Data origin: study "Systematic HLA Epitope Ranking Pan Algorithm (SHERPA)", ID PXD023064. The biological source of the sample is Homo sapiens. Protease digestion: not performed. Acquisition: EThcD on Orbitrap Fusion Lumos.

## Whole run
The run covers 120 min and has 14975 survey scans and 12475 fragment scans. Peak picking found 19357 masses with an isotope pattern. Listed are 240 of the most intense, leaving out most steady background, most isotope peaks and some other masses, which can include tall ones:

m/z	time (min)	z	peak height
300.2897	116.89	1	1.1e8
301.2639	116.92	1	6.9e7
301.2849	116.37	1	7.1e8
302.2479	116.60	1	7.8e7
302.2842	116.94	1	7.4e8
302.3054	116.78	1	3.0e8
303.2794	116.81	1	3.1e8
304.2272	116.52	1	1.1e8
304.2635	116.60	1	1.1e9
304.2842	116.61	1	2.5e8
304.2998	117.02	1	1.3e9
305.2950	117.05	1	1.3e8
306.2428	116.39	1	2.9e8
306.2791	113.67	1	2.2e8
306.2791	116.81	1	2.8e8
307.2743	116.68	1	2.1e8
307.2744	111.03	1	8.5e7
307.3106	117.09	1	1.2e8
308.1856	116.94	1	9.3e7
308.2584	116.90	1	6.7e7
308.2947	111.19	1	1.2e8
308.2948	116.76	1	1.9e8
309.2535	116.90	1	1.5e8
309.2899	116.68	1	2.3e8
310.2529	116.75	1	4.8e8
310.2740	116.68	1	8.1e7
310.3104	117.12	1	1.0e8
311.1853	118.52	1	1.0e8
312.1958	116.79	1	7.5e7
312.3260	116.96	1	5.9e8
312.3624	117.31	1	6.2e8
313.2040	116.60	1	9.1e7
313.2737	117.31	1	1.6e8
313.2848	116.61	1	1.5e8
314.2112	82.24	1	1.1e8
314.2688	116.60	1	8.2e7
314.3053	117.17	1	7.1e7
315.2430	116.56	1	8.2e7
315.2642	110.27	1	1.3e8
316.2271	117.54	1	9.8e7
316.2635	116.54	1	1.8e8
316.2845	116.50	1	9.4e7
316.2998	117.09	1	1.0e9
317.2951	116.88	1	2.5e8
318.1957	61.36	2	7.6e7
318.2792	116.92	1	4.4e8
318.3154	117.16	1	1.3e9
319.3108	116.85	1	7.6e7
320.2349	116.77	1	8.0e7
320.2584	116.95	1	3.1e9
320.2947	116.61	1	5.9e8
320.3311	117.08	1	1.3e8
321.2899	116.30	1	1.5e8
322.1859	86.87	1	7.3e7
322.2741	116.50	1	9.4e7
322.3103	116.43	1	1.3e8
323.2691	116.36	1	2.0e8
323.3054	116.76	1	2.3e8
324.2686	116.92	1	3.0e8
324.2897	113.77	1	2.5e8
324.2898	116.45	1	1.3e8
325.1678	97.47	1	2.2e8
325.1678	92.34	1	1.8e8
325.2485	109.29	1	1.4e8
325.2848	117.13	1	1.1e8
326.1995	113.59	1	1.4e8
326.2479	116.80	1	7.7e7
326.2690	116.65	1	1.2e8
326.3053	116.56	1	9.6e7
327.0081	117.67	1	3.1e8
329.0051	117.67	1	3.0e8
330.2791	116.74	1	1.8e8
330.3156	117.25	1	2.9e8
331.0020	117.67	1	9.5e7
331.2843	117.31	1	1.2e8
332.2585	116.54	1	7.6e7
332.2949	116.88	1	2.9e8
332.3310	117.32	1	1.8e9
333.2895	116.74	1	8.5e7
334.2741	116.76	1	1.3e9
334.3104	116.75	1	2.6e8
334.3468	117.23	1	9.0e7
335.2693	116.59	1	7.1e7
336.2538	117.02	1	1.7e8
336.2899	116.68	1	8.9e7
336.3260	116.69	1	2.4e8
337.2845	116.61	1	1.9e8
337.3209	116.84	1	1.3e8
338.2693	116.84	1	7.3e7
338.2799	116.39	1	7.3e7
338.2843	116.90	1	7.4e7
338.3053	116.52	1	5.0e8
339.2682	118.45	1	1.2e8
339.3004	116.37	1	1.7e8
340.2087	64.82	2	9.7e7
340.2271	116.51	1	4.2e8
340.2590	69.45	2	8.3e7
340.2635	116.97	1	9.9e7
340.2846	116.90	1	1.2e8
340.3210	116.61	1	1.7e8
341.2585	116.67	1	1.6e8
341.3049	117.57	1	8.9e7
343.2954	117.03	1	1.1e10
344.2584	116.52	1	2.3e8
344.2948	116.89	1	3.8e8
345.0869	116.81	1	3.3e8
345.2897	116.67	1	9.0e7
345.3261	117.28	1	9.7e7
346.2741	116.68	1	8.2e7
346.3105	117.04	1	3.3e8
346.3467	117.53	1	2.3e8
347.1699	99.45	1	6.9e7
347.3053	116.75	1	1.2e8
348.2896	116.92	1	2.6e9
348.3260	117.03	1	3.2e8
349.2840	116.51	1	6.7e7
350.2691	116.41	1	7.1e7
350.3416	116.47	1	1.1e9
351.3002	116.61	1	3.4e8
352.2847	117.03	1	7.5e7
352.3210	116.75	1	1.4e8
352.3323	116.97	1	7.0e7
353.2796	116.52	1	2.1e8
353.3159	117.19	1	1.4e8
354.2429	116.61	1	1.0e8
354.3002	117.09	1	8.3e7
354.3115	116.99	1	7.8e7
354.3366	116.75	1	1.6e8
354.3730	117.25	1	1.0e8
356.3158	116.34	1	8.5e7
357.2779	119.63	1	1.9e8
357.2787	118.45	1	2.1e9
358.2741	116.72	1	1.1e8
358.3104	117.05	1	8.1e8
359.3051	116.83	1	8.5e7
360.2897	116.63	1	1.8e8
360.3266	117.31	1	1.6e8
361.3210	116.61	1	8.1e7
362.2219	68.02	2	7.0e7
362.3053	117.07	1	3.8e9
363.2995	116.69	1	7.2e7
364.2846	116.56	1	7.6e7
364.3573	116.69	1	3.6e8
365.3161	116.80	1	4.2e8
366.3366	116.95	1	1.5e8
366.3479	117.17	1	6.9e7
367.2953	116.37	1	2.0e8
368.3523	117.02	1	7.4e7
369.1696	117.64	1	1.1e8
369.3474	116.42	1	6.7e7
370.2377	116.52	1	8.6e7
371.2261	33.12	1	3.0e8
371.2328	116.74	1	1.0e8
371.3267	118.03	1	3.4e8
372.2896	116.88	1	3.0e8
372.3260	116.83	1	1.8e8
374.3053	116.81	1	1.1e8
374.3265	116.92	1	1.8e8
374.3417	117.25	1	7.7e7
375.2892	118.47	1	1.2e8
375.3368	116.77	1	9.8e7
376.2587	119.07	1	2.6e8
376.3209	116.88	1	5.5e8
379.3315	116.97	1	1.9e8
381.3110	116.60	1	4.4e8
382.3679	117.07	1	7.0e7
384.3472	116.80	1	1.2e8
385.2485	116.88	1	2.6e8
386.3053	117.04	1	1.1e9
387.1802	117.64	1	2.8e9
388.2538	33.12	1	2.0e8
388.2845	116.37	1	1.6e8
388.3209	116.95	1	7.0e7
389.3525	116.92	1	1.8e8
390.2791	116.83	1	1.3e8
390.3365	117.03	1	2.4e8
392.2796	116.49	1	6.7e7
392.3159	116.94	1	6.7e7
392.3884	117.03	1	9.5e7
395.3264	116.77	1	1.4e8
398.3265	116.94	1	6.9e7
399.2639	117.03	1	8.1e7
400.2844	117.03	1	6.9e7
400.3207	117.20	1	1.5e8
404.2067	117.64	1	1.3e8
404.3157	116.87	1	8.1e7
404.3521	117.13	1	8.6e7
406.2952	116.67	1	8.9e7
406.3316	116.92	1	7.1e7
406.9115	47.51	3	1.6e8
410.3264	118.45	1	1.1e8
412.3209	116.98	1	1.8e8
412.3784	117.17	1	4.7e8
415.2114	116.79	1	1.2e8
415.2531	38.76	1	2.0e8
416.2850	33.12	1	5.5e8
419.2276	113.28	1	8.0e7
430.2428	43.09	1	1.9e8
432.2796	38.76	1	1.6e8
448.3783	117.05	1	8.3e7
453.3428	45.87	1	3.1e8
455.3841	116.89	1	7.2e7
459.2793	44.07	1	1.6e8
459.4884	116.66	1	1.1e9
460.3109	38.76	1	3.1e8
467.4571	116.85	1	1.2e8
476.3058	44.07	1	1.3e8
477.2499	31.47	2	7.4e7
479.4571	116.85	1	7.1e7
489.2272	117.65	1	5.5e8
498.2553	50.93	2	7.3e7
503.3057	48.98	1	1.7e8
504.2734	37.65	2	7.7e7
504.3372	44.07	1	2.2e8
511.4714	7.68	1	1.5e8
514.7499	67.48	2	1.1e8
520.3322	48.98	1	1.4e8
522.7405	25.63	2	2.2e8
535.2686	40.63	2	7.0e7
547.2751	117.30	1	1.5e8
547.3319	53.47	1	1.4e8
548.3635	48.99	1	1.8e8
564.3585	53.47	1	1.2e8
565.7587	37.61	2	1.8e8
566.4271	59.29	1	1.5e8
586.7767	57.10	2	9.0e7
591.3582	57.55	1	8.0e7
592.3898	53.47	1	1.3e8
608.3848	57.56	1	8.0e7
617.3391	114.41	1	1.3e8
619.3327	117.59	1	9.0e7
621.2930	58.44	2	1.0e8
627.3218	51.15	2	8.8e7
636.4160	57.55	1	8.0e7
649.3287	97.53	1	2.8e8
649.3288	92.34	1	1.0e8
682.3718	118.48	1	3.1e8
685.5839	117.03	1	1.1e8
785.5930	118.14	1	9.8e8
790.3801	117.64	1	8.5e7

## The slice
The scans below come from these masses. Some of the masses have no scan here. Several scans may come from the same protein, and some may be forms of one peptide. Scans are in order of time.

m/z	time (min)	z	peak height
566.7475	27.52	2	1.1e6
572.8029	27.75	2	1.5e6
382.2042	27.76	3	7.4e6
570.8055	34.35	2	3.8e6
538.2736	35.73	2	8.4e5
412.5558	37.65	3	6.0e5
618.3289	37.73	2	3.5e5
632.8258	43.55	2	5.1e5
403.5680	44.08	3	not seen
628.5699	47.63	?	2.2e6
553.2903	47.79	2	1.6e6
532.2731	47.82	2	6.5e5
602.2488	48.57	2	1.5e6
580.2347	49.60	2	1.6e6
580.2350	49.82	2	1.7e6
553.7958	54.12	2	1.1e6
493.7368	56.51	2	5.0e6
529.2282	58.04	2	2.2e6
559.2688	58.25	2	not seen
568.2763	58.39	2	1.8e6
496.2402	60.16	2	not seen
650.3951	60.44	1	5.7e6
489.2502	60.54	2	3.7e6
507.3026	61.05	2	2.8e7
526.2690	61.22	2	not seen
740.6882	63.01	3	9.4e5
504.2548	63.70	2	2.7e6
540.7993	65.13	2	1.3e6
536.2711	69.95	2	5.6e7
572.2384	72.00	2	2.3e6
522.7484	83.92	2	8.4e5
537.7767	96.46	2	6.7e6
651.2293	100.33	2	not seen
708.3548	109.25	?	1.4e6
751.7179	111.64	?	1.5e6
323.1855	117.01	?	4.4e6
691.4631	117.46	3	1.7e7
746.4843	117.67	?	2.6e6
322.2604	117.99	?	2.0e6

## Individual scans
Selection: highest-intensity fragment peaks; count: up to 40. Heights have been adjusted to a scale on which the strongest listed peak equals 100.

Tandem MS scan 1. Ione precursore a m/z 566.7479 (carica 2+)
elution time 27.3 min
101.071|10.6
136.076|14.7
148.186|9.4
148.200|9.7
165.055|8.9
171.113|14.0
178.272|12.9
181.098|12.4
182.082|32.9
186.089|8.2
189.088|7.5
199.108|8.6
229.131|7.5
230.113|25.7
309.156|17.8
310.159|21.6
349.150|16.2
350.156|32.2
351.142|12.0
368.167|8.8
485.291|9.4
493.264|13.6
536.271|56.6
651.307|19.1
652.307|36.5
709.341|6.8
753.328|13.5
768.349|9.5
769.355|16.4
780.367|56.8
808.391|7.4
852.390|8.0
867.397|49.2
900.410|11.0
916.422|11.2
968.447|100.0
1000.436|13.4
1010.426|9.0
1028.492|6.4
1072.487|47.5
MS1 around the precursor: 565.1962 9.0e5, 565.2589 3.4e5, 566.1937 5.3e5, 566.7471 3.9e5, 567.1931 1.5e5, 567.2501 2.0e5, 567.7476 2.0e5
Candidates, best first:
- DTFRDQSTY (prob. 99%)
Fragment annotation: {"Imm-Q": 101.071, "Imm-Y": 136.076, "y1": 182.082, "a2": 189.088, "c4-H": 536.271, "c5": 652.307, "z6": 753.328, "y6": 769.355, "c6": 780.367, "c7": 867.397, "z7": 900.410, "y7": 916.422, "c8": 968.447, "y8-NH3": 1000.436}

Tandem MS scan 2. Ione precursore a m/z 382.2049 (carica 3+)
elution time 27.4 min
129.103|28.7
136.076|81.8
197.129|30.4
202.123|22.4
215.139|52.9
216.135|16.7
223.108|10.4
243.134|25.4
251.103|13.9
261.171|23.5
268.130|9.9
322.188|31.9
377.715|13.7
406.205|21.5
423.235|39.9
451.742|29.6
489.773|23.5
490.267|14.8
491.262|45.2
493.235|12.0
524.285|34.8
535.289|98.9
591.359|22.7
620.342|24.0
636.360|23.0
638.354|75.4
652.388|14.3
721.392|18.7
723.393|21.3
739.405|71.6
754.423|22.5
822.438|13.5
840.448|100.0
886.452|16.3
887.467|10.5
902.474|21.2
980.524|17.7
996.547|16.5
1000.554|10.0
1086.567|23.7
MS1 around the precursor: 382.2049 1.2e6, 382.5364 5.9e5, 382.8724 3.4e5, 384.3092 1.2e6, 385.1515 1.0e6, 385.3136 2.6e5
Candidates, best first:
- EIYSKTTRF (prob. 99%)
Fragment annotation: {"Imm-Y": 136.076, "a2": 215.139, "internal-SK": 216.135, "internal-YS-CO": 223.108, "b2": 243.134, "internal-YS": 251.103, "y2": 322.188, "y3-NH3": 406.205, "y3": 423.235, "y7 2+": 451.742, "b8 2+": 490.267, "b4": 493.235, "y4": 524.285, "z5": 636.360, "c5": 638.354, "y5": 652.388, "y6-H2O": 721.392, "z6": 723.393, "y6": 739.405, "c7": 840.448, "z7": 886.452, "z7+H": 887.467, "y7": 902.474, "c8": 996.547, "z8+H": 1000.554}

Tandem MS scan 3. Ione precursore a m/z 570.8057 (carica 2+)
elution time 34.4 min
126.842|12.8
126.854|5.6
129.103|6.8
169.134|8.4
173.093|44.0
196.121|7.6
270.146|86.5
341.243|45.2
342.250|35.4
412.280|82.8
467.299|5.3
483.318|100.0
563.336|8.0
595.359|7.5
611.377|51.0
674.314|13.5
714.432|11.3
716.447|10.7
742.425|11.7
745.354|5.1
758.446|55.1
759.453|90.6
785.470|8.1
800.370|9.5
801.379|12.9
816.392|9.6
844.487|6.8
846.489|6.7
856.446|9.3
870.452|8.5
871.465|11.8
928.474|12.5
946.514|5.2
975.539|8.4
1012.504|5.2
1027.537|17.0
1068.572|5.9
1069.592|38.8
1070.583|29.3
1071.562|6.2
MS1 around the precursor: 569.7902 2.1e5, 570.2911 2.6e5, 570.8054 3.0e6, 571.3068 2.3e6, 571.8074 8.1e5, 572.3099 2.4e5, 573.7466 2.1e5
Candidates, best first:
- PVKAAQFEPPG (prob. 99%)
Fragment annotation: {"a2": 169.134, "y2": 173.093, "y3": 270.146, "c3-H": 341.243, "c3": 342.250, "c4-H": 412.280, "b5": 467.299, "c5-H": 483.318, "b6": 595.359, "c6-H": 611.377, "y6": 674.314, "a7": 714.432, "b7": 742.425, "y7": 745.354, "c7-H": 758.446, "c7": 759.453, "z8": 800.370, "z8+H": 801.379, "y8": 816.392, "b8": 871.465, "z9": 928.474, "z10": 1027.537}

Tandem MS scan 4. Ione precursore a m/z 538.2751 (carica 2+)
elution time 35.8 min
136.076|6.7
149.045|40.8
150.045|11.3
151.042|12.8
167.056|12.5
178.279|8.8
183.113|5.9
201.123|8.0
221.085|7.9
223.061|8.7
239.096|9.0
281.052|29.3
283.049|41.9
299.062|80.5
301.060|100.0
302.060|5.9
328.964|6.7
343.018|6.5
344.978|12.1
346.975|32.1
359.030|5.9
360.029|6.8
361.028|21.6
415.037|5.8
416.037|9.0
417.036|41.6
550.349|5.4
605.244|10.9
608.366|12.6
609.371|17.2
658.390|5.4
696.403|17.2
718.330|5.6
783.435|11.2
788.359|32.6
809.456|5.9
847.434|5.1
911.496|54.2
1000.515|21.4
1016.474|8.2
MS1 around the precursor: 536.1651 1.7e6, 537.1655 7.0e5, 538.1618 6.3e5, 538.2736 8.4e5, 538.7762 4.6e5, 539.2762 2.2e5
Candidates, best first:
- EVLIHSSQY (prob. 99%)
Fragment annotation: {"Imm-Y": 136.076, "a2": 201.123, "z5": 605.244, "c5-H": 608.366, "c5": 609.371, "c6": 696.403, "z6": 718.330, "c7": 783.435, "y7": 847.434, "c8": 911.496}

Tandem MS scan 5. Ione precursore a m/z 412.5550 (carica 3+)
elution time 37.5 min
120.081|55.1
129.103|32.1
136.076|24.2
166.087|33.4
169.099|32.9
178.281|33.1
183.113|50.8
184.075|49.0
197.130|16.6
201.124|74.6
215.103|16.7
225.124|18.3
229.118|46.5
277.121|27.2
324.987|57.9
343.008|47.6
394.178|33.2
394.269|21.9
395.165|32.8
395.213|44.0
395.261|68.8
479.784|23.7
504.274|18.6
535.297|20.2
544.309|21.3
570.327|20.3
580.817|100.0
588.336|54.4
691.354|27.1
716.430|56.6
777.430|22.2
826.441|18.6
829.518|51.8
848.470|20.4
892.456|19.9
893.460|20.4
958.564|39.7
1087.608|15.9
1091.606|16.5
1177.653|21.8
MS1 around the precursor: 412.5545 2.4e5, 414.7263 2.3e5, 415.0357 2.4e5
Candidates, best first:
- EVVDKKIEEF (prob. 99%)
Fragment annotation: {"Imm-F": 120.081, "y1": 166.087, "a2": 201.124, "b2": 229.118, "y2-H2O": 277.121, "c8 2+": 479.784, "y8 2+": 504.274, "c9 2+": 544.309, "c5": 588.336, "c6": 716.430, "z6": 777.430, "c7": 829.518, "z7": 892.456, "z7+H": 893.460, "c8": 958.564, "c9": 1087.608, "z9+H": 1091.606}

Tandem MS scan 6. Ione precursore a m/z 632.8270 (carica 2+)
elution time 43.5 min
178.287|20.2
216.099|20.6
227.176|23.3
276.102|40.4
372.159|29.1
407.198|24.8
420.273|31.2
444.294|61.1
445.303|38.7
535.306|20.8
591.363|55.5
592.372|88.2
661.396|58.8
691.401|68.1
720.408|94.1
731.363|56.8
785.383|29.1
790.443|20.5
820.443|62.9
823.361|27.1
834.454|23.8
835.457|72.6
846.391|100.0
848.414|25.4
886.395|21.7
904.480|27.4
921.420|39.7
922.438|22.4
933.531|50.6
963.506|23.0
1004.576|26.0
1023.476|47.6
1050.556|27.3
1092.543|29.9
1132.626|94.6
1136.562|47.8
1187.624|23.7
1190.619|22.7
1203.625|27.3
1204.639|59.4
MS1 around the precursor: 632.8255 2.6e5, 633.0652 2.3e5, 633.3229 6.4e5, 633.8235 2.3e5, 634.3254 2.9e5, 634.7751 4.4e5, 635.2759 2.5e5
Candidates, best first:
- RVFDREIAQM (prob. 99%)
Fragment annotation: {"c3": 420.273, "c4": 535.306, "c5": 691.401, "z6": 731.363, "c6": 820.443, "z7": 846.391, "c7": 933.531, "c8": 1004.576, "z9": 1092.543, "c9": 1132.626}

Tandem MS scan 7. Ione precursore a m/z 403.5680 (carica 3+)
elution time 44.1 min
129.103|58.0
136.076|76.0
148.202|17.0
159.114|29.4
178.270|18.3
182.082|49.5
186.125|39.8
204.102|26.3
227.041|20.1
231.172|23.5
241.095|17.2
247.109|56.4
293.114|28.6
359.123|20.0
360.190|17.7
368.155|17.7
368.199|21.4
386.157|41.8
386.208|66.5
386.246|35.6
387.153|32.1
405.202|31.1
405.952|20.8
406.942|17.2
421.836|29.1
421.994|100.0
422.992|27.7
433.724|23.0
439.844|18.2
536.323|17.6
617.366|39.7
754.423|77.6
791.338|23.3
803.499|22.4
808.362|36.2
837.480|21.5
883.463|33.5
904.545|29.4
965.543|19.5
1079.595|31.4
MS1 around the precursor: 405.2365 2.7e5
Candidates, best first: no confident match

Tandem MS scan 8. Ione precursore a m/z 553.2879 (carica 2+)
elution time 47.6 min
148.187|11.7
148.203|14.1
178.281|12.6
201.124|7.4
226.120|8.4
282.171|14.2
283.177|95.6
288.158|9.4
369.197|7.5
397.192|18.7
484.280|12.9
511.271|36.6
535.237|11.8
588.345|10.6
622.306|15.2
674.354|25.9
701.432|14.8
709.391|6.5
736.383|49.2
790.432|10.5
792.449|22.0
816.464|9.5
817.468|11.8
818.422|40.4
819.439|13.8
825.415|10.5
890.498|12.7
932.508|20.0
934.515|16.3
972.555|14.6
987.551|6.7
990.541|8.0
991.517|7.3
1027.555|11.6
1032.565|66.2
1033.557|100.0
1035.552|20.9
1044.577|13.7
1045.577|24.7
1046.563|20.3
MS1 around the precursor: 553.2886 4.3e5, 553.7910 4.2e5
Candidates, best first:
- PPAMPQPVPTA (prob. 99%)
Fragment annotation: {"internal-PQ": 226.120, "c3-H": 282.171, "c3": 283.177, "y3": 288.158, "a4": 369.197, "b4": 397.192, "y5": 484.280, "c5": 511.271, "b6": 622.306, "y7": 709.391, "c7": 736.383, "a8": 790.432, "b8": 818.422, "z8+H": 825.415, "c9": 932.508, "c10": 1033.557}

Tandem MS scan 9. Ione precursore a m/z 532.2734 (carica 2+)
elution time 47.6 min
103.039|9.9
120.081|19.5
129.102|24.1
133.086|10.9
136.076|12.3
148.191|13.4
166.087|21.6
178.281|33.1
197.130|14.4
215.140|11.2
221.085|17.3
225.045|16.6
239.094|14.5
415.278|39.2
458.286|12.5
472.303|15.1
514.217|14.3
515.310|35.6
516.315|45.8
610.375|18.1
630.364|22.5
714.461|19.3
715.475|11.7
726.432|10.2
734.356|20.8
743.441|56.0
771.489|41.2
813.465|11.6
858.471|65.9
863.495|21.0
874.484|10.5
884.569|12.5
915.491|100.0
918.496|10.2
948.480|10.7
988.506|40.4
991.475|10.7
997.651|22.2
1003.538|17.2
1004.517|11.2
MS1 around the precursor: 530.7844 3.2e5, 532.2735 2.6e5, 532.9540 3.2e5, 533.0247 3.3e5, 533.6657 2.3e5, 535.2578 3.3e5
Candidates, best first:
- EAIKGNLDGF (prob. 99%)
Fragment annotation: {"Imm-F": 120.081, "y1": 166.087, "c4-H": 458.286, "c5-H": 515.310, "c5": 516.315, "c6": 630.364, "z7": 734.356, "c7": 743.441, "c8": 858.471, "c9": 915.491}

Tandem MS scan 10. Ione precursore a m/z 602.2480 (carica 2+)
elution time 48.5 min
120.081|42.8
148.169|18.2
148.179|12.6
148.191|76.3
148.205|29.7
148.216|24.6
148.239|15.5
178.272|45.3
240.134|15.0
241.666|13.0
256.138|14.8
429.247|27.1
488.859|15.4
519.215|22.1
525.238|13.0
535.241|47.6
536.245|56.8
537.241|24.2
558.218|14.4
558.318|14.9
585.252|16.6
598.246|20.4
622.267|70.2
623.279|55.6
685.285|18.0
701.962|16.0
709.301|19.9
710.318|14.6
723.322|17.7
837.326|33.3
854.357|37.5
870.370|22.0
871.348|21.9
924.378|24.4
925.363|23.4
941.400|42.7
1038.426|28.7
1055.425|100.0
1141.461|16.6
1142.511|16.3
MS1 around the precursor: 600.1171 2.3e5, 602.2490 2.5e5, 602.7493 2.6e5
Candidates, best first:
- DAFGQSSGSSNF (prob. 99%)
Fragment annotation: {"Imm-F": 120.081, "b5": 519.215, "c5-H": 535.241, "c5": 536.245, "y6": 598.246, "c6-H": 622.267, "c6": 623.279, "y7": 685.285, "c7-H": 709.301, "c7": 710.318, "b9": 837.326, "c9": 854.357, "y9": 870.370, "b10": 924.378, "c10": 941.400, "b11": 1038.426, "c11": 1055.425}

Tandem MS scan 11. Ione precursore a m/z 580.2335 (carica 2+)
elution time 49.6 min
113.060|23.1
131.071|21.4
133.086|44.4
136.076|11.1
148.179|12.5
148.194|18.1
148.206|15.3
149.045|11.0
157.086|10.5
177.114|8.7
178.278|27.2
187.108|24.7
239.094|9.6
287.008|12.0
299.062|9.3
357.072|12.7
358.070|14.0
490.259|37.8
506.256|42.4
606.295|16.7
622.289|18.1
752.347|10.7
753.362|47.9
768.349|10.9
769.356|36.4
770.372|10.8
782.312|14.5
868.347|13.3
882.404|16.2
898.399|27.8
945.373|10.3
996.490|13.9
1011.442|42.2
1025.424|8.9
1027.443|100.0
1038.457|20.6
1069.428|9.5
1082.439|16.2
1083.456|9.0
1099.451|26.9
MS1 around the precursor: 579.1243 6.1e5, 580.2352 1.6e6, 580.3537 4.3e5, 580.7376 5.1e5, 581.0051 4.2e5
Candidates, best first:
- DVM[+15.9949]KDFEEM (prob. 99%)
Fragment annotation: {"a2": 187.108, "c4-H": 506.256, "c5": 622.289, "c6-H": 768.349, "c6": 769.356, "z6": 782.312, "c7": 898.399, "y7": 945.373, "c8": 1027.443}

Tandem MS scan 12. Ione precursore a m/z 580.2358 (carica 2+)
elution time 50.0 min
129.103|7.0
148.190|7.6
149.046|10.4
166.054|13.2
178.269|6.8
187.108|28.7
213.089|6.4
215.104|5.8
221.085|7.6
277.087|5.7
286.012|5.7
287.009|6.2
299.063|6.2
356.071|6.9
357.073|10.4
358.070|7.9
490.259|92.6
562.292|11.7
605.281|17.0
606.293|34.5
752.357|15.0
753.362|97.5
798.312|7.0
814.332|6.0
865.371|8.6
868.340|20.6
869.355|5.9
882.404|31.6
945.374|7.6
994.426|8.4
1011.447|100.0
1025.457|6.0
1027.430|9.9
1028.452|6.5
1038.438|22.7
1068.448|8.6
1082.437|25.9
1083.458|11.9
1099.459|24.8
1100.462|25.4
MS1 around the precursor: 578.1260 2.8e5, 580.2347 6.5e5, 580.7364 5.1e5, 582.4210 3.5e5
Candidates, best first:
- DVMKDFEEM[+15.9949] (prob. 99%)
Fragment annotation: {"y1": 166.054, "a2": 187.108, "b2": 215.104, "y2-H2O": 277.087, "c4-H": 490.259, "c5": 606.293, "c6-H": 752.357, "c6": 753.362, "z6": 798.312, "y6": 814.332, "b7": 865.371, "c7": 882.404, "y7": 945.374, "b8": 994.426, "c8": 1011.447}

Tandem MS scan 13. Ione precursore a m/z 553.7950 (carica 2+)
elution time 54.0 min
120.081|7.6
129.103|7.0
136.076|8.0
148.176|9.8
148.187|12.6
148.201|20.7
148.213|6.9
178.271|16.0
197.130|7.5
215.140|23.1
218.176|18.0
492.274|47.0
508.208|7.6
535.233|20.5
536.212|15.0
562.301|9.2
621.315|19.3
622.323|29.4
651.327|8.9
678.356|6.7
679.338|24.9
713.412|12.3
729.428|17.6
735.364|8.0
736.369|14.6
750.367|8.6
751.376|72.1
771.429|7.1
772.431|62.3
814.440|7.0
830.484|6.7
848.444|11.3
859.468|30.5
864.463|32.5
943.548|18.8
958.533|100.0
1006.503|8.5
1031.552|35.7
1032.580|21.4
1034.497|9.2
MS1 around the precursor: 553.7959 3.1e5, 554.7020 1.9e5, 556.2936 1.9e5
Candidates, best first:
- EIIGGERSVF (prob. 99%)
Fragment annotation: {"Imm-F": 120.081, "a2": 215.140, "z4": 492.274, "z5": 621.315, "z5+H": 622.323, "z7": 735.364, "z7+H": 736.369, "y7": 751.376, "c7-H": 771.429, "c7": 772.431, "z8": 848.444, "c8": 859.468, "y8": 864.463, "c9": 958.533}

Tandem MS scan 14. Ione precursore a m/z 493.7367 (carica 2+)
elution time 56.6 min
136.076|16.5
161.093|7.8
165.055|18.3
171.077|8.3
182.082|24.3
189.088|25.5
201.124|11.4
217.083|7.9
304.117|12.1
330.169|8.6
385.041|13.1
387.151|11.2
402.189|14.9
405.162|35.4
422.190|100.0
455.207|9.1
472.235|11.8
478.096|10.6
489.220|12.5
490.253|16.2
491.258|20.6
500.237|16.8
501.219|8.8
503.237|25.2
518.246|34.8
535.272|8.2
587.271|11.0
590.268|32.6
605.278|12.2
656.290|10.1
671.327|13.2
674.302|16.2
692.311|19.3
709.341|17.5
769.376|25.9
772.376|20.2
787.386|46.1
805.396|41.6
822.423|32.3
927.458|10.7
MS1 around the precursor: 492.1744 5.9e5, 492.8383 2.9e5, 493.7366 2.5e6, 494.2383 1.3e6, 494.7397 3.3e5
Candidates, best first:
- TSTDISSLY (prob. 99%)
Fragment annotation: {"Imm-Y": 136.076, "a2": 161.093, "b2-H2O": 171.077, "y1": 182.082, "b2": 189.088, "internal-IS": 201.124, "internal-TD": 217.083, "internal-STD": 304.117, "internal-TDI": 330.169, "b4-H2O": 387.151, "b4": 405.162, "c4": 422.190, "a5": 490.253, "b5-H2O": 500.237, "b5": 518.246, "c5": 535.272, "b6-H2O": 587.271, "b6": 605.278, "b7-H2O": 674.302, "b7": 692.311, "c7": 709.341, "b8-H2O": 787.386, "b8": 805.396, "c8": 822.423}

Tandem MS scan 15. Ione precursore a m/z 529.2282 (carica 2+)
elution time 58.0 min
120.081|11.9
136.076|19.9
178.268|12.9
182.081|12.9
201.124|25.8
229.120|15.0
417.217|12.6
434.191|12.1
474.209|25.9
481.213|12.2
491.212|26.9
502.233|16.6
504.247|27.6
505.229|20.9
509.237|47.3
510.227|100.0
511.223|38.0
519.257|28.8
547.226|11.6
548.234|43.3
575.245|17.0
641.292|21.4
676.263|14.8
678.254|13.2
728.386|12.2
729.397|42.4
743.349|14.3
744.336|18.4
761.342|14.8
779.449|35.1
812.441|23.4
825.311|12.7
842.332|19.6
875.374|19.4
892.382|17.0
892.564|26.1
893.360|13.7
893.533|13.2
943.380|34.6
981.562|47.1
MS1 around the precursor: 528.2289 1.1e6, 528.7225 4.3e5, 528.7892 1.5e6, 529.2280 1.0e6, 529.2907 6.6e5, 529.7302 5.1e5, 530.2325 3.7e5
Candidates, best first:
- ETADGGYMTL (prob. 98%)
Fragment annotation: {"Imm-Y": 136.076, "c4": 434.191, "c5": 491.212, "y4-H2O": 509.237, "c6-H": 547.226, "c6": 548.234, "y6": 641.292, "b7-H2O": 676.263, "b8": 825.311, "c8": 842.332, "c9": 943.380}

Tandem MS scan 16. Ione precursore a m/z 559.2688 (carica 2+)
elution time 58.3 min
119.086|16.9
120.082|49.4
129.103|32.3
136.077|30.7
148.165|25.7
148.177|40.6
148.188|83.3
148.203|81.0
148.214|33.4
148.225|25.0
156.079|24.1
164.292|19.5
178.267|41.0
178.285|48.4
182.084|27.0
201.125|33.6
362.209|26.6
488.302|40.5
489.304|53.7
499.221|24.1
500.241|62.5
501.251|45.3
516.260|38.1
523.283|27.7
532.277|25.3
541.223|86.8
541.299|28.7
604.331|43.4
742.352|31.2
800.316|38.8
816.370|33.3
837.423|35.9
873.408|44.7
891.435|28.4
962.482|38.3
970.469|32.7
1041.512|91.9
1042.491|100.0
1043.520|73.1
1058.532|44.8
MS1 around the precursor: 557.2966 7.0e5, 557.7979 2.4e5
Candidates, best first:
- EVFPEFAAAH (prob. 95%)
Fragment annotation: {"Imm-F": 120.082, "y1": 156.079, "a2": 201.125, "z5": 500.241, "z5+H": 501.251, "y5": 516.260, "y7": 742.352, "c7": 837.423, "z8": 873.408, "b8": 891.435, "b9": 962.482, "y9-H2O": 970.469}

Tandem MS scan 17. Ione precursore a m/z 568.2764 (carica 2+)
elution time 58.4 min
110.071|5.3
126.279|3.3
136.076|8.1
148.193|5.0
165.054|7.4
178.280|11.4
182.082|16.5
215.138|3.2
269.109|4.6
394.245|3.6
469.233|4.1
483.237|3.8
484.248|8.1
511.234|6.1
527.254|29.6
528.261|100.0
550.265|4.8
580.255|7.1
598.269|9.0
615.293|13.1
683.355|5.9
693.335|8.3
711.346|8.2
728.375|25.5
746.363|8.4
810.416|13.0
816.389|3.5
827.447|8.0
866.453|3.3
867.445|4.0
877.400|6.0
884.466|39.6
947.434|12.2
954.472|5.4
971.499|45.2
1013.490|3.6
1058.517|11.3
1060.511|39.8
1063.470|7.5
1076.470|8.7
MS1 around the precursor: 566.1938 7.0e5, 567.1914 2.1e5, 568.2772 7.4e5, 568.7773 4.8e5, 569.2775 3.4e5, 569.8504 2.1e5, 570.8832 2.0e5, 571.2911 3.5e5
Candidates, best first:
- ELMHSIVGSY (prob. 99%)
Fragment annotation: {"Imm-H": 110.071, "Imm-Y": 136.076, "y1": 182.082, "a2": 215.138, "internal-MH": 269.109, "a4": 483.237, "b4": 511.234, "c4-H": 527.254, "c4": 528.261, "b5-H2O": 580.255, "b5": 598.269, "c5": 615.293, "a6": 683.355, "b6-H2O": 693.335, "b6": 711.346, "c6": 728.375, "z7": 746.363, "b7": 810.416, "c7": 827.447, "b8": 867.445, "z8": 877.400, "c8": 884.466, "b9": 954.472, "c9": 971.499}

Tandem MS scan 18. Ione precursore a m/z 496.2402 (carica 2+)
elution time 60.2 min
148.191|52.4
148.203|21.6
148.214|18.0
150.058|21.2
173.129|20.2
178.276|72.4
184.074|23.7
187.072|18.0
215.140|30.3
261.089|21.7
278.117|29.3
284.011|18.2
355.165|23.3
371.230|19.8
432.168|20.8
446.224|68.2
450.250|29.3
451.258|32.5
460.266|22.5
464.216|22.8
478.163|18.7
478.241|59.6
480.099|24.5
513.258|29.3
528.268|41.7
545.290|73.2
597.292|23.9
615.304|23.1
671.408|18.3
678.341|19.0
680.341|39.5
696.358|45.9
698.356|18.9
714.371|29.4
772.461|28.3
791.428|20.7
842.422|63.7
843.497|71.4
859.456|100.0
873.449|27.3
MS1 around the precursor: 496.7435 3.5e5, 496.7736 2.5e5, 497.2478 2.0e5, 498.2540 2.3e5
Candidates, best first:
- EIADVSVQM (prob. 98%)
Fragment annotation: {"y1": 150.058, "internal-AD": 187.072, "a2": 215.140, "y2-NH3": 261.089, "y2": 278.117, "c4": 446.224, "y4": 464.216, "b5": 528.268, "c5": 545.290, "b6-H2O": 597.292, "b6": 615.304, "b7-H2O": 696.358, "b7": 714.371, "b8": 842.422, "c8": 859.456}

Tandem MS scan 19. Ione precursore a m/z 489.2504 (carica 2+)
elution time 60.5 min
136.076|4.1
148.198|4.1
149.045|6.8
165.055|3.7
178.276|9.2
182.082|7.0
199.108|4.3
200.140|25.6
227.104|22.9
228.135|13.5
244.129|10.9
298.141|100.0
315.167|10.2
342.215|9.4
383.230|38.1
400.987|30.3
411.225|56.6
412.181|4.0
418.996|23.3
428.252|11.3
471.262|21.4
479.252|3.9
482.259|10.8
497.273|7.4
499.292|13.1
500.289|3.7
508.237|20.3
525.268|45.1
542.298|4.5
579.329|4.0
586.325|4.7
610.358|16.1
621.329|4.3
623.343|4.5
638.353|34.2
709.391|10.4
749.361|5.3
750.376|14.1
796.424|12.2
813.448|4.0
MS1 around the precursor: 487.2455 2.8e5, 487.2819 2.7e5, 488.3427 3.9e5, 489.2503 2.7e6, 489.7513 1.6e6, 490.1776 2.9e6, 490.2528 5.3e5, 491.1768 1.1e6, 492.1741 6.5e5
Candidates, best first:
- NIPEAIASY (prob. 99%)
Fragment annotation: {"Imm-Y": 136.076, "y1": 182.082, "a2": 200.140, "b2": 228.135, "internal-PEA": 298.141, "c3": 342.215, "internal-IPEA": 411.225, "c4": 471.262, "internal-PEAIA": 482.259, "a5": 497.273, "b5-NH3": 508.237, "b5": 525.268, "c5": 542.298, "a6": 610.358, "b6-NH3": 621.329, "b6": 638.353, "b7": 709.391, "y7": 750.376, "b8": 796.424, "c8": 813.448}

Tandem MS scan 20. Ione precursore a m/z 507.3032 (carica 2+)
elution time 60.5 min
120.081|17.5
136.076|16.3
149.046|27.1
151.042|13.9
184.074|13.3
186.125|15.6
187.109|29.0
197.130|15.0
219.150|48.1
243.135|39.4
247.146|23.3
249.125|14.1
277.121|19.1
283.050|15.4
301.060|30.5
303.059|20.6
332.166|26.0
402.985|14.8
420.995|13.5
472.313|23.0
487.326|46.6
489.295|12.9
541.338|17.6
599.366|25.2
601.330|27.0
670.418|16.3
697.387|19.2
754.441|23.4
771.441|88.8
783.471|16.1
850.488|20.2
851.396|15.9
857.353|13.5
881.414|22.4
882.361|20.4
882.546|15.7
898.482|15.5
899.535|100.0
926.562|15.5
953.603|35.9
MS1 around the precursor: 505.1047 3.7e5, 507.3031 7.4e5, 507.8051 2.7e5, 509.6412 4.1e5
Candidates, best first:
- DVIAQGIGKL (prob. 99%)
Fragment annotation: {"a2": 187.109, "z5+H": 472.313, "y5": 487.326, "z6": 599.366, "c6": 601.330, "b7": 697.387, "c8": 771.441, "z8": 783.471, "z9": 882.546, "c9": 899.535}

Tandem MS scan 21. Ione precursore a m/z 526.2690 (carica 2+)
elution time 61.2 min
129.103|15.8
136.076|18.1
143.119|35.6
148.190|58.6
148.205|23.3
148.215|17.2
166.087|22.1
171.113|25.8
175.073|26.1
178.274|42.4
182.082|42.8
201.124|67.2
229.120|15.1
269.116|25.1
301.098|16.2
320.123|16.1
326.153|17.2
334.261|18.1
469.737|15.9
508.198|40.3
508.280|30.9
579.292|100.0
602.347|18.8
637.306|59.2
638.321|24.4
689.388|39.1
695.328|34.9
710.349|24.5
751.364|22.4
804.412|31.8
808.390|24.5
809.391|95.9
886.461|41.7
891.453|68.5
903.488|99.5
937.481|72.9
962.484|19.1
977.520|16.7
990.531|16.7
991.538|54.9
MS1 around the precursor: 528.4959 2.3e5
Candidates, best first:
- DIIDKSDVF (prob. 99%)
Fragment annotation: {"y1": 166.087, "a2": 201.124, "b2": 229.120, "z5": 579.292, "c5": 602.347, "c6": 689.388, "z6+H": 695.328, "y6": 710.349, "c7": 804.412, "b8": 886.461, "c8": 903.488}

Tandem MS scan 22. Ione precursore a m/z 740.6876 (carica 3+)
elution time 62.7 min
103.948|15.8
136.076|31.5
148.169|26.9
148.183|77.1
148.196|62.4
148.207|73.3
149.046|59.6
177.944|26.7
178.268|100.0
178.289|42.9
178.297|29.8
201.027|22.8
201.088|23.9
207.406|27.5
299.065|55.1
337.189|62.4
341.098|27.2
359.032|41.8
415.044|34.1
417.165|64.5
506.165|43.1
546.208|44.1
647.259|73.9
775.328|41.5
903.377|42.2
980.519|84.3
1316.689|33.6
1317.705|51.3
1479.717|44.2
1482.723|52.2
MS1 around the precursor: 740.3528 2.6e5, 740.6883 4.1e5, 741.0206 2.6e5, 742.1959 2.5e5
Candidates, best first: no peptide assigned

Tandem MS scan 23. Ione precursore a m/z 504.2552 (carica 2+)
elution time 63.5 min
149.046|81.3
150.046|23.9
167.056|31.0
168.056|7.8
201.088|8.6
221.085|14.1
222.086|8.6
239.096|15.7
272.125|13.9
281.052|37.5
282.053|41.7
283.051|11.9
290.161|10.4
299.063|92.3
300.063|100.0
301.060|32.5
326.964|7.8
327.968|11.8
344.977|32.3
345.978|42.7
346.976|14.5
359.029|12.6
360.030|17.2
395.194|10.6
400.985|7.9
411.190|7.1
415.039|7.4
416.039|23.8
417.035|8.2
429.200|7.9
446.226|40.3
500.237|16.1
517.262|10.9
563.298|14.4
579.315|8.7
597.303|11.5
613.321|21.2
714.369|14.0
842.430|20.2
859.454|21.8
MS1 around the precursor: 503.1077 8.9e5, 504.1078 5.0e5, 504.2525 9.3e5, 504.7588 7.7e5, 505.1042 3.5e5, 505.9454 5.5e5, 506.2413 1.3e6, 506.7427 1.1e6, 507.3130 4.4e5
Candidates, best first:
- EVAEAITQF (prob. 99%)
Fragment annotation: {"internal-AEA": 272.125, "y3": 395.194, "b4-H2O": 411.190, "b4": 429.200, "c4": 446.226, "b5": 500.237, "c5": 517.262, "z5": 563.298, "y5": 579.315, "b6": 613.321, "b7": 714.369, "b8": 842.430, "c8": 859.454}

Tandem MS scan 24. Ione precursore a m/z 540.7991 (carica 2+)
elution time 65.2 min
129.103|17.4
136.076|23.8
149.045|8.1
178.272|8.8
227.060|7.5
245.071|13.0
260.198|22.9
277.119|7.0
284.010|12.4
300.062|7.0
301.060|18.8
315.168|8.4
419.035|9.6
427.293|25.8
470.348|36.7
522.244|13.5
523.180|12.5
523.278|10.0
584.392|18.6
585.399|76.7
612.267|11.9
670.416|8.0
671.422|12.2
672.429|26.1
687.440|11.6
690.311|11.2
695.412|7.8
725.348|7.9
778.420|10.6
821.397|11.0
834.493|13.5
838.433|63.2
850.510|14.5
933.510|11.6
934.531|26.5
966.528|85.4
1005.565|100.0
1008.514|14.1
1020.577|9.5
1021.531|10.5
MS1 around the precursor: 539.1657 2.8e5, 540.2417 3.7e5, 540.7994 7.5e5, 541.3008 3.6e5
Candidates, best first:
- ETYSNLIKL (prob. 99%)
Fragment annotation: {"Imm-Y": 136.076, "y2": 260.198, "internal-SNL": 315.168, "z4": 470.348, "z5": 584.392, "z5+H": 585.399, "c5": 612.267, "y6-NH3": 670.416, "z6": 671.422, "z6+H": 672.429, "y6": 687.440, "b6-H2O": 690.311, "c6": 725.348, "b7": 821.397, "z7": 834.493, "c7": 838.433, "y7": 850.510, "y8-NH3": 934.531, "c8": 966.528}

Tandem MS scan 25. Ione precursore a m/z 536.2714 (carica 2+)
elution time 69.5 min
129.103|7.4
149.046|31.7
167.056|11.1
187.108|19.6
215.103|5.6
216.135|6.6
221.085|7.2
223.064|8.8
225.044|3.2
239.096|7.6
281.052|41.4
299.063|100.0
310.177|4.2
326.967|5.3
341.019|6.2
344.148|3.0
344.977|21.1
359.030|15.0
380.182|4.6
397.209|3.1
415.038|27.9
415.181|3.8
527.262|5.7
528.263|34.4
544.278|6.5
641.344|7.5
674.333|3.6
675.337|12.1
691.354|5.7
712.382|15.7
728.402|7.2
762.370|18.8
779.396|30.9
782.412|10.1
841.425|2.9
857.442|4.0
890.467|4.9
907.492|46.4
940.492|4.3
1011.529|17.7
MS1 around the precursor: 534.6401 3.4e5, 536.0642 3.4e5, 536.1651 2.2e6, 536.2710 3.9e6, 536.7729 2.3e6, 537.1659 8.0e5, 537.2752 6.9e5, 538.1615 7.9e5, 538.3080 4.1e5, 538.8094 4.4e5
Candidates, best first:
- DVEAIFSKY (prob. 99%)
Fragment annotation: {"a2": 187.108, "b2": 215.103, "internal-SK": 216.135, "y2": 310.177, "b3": 344.148, "y3-NH3": 380.182, "y3": 397.209, "b4": 415.181, "b5": 528.263, "y4": 544.278, "z5": 641.344, "b6": 675.337, "c6-H": 691.354, "z6": 712.382, "y6": 728.402, "b7": 762.370, "c7": 779.396, "z7": 841.425, "y7": 857.442, "b8": 890.467, "c8": 907.492, "z8": 940.492}

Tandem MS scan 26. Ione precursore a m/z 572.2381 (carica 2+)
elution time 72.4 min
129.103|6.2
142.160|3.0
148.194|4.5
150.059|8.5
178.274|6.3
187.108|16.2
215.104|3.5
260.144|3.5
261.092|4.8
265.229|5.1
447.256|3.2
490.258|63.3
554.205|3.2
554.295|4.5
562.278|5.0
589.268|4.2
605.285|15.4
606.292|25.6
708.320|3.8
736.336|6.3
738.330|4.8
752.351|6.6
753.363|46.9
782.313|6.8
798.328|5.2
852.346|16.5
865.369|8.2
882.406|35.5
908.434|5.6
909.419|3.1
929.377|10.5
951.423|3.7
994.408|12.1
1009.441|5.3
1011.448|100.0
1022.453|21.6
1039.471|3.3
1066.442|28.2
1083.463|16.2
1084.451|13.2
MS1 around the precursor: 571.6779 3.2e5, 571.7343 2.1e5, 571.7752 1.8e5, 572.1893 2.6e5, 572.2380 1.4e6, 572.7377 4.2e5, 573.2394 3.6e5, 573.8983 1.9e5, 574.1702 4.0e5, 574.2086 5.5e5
Compared with scan 11, this peptide measures about 15.99 Da lighter. The peaks in common include scan 11's z6. Shifted by that mass: scan 11's c5 to 606.292, c6 to 753.363, c7 to 882.406, c8 to 1011.448, y7 to 929.377.
Candidates, best first:
- DVMKDFEEM (prob. 99%)
Fragment annotation: {"y1": 150.059, "a2": 187.108, "b2": 215.104, "internal-MK": 260.144, "y2-H2O": 261.092, "c4-H": 490.258, "b5": 589.268, "c5-H": 605.285, "c5": 606.292, "b6": 736.336, "c6-H": 752.351, "c6": 753.363, "z6": 782.313, "y6": 798.328, "b7": 865.369, "c7": 882.406, "y7": 929.377, "b8": 994.408, "c8": 1011.448}

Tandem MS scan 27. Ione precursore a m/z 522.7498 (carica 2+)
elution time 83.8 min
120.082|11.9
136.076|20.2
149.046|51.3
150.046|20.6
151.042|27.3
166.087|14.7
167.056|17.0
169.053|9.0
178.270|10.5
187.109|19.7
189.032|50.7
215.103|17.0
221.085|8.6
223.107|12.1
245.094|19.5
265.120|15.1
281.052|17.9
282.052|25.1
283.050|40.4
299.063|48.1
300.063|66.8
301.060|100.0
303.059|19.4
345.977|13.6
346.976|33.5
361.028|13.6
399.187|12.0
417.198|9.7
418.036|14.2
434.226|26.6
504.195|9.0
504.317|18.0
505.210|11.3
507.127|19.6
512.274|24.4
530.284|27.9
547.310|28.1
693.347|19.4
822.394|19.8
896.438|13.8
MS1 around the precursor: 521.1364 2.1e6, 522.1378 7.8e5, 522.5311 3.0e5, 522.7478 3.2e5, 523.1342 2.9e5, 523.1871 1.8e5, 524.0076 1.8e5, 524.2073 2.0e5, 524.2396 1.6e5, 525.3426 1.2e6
Candidates, best first:
- DVTTLYEGF (prob. 99%)
Fragment annotation: {"Imm-F": 120.082, "Imm-Y": 136.076, "y1": 166.087, "a2": 187.109, "b2": 215.103, "y2": 223.107, "b4-H2O": 399.187, "b4": 417.198, "c4": 434.226, "b5-H2O": 512.274, "b5": 530.284, "c5": 547.310, "b6": 693.347, "b7": 822.394, "c8": 896.438}

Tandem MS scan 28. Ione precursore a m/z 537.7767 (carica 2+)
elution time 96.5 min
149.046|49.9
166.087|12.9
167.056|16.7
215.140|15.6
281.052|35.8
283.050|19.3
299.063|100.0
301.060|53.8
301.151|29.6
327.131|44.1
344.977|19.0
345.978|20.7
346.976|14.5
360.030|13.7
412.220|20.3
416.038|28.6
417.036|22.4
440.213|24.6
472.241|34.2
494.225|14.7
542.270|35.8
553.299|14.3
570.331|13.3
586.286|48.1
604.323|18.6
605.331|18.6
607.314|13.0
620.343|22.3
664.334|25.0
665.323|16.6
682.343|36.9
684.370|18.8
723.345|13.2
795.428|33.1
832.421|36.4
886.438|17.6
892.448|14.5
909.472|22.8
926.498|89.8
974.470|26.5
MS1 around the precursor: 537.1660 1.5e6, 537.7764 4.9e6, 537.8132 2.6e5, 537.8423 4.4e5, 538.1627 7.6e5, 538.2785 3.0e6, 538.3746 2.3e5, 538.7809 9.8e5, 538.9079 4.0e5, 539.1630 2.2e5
Candidates, best first:
- ELPDNILNF (prob. 99%)
Fragment annotation: {"y1": 166.087, "a2": 215.140, "internal-PDN": 327.131, "internal-LPDN": 440.213, "c4": 472.241, "internal-PDNIL": 553.299, "c5": 586.286, "z5": 604.323, "z5+H": 605.331, "y5": 620.343, "b6-H2O": 664.334, "b6-NH3": 665.323, "b6": 682.343, "b7": 795.428, "y7": 832.421, "b8-NH3": 892.448, "b8": 909.472, "c8": 926.498}

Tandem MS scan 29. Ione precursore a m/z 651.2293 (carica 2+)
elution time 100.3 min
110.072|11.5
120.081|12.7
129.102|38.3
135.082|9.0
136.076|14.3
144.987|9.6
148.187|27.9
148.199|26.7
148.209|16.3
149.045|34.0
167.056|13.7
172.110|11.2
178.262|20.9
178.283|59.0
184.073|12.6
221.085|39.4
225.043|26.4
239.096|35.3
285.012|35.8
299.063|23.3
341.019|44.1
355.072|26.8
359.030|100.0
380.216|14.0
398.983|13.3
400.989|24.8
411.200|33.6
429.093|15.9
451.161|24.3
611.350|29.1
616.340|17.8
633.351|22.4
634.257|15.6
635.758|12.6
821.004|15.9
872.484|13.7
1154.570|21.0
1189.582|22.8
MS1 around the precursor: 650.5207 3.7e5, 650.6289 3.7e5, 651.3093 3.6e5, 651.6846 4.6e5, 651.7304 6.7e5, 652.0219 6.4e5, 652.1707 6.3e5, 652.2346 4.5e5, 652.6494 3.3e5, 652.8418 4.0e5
Candidates, best first: not identified

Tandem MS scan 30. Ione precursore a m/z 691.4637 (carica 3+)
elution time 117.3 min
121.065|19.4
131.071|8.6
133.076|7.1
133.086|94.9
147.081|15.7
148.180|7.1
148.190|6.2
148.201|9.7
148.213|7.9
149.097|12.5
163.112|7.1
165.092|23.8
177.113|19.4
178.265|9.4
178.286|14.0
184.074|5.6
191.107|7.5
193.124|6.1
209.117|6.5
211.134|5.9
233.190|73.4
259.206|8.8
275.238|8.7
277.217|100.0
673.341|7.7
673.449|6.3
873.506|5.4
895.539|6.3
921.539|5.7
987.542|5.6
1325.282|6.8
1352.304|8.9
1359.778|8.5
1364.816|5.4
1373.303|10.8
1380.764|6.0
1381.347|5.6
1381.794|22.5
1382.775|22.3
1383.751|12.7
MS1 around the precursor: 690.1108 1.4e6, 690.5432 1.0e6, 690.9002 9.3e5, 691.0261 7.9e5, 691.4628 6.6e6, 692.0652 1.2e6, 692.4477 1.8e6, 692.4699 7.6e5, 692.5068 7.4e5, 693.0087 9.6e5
Candidates, best first: unidentified

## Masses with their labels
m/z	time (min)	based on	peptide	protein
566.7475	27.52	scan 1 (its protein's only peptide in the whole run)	DTFRDQSTY	NXF1 (rests on one peptide)
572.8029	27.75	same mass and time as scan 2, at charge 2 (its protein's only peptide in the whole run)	EIYSKTTRF	RFC2 (rests on one peptide)
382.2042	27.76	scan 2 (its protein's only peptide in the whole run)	EIYSKTTRF	RFC2 (rests on one peptide)
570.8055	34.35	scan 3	PVKAAQFEPPG	FCGR2A (or a close relative)
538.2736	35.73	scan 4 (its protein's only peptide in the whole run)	EVLIHSSQY	LARS1 (rests on one peptide)
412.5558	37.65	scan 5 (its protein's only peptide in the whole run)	EVVDKKIEEF	NRDC (rests on one peptide)
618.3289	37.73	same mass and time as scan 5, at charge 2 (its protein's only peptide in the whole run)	EVVDKKIEEF	NRDC (rests on one peptide)
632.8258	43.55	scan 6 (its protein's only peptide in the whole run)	RVFDREIAQM	TOP3B (rests on one peptide)
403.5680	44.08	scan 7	unassigned	-
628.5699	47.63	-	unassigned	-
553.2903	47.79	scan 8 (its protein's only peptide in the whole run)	PPAMPQPVPTA	RPS3 (rests on one peptide)
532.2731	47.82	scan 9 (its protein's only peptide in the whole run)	EAIKGNLDGF	SYNRG (rests on one peptide)
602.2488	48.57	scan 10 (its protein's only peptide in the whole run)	DAFGQSSGSSNF	AGFG1 (rests on one peptide)
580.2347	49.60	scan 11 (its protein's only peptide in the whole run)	DVM[+15.9949]KDFEEM	COX6C (rests on one peptide)
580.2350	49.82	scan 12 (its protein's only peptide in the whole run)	DVMKDFEEM[+15.9949]	COX6C (rests on one peptide)
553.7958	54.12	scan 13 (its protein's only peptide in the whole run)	EIIGGERSVF	URB1 (rests on one peptide)
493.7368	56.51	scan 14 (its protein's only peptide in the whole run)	TSTDISSLY	TRMT1L (rests on one peptide)
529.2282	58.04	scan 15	ETADGGYMTL	FCGR2A (or a close relative)
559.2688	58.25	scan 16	EVFPEFAAAH	OGT
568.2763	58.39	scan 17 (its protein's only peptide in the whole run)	ELMHSIVGSY	CEP57L1 (rests on one peptide)
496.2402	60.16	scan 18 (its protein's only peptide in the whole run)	EIADVSVQM	ILRUN (rests on one peptide)
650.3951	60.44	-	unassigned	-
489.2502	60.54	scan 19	NIPEAIASY	OGT
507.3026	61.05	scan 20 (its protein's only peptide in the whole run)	DVIAQGIGKL	RPLP2 (rests on one peptide)
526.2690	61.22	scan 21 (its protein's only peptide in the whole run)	DIIDKSDVF	SUGP2 (rests on one peptide)
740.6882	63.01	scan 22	unassigned	-
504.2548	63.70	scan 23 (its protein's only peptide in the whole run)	EVAEAITQF	PPM1H (rests on one peptide)
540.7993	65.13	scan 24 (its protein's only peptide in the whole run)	ETYSNLIKL	LRPPRC (rests on one peptide)
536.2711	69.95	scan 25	DVEAIFSKY	HNRNPC (or a close relative)
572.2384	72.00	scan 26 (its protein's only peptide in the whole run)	DVMKDFEEM	COX6C (rests on one peptide)
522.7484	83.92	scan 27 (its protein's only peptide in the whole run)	DVTTLYEGF	ACSL1 (rests on one peptide)
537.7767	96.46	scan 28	ELPDNILNF	SEMA4C
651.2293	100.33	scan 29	unassigned	-
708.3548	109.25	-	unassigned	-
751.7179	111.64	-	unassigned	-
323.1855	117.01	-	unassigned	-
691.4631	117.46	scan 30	probably a PEG-type polymer or detergent, one of a series 44.026 Da apart in neutral mass	-
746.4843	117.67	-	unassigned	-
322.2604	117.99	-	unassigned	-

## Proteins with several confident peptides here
- Scans 3 and 15: 2 peptides of Low affinity immunoglobulin gamma Fc region receptor II-a (FCGR2A, P12318). These scans cover residues 253-263 and 282-291 of its 317 residues. Each could also come from a close relative.
- Scans 16 and 19: 2 peptides of UDP-N-acetylglucosamine--peptide N-acetylglucosaminyltransferase 110 kDa subunit (OGT, O15294). These scans cover residues 355-364 and 444-452 of its 1046 residues.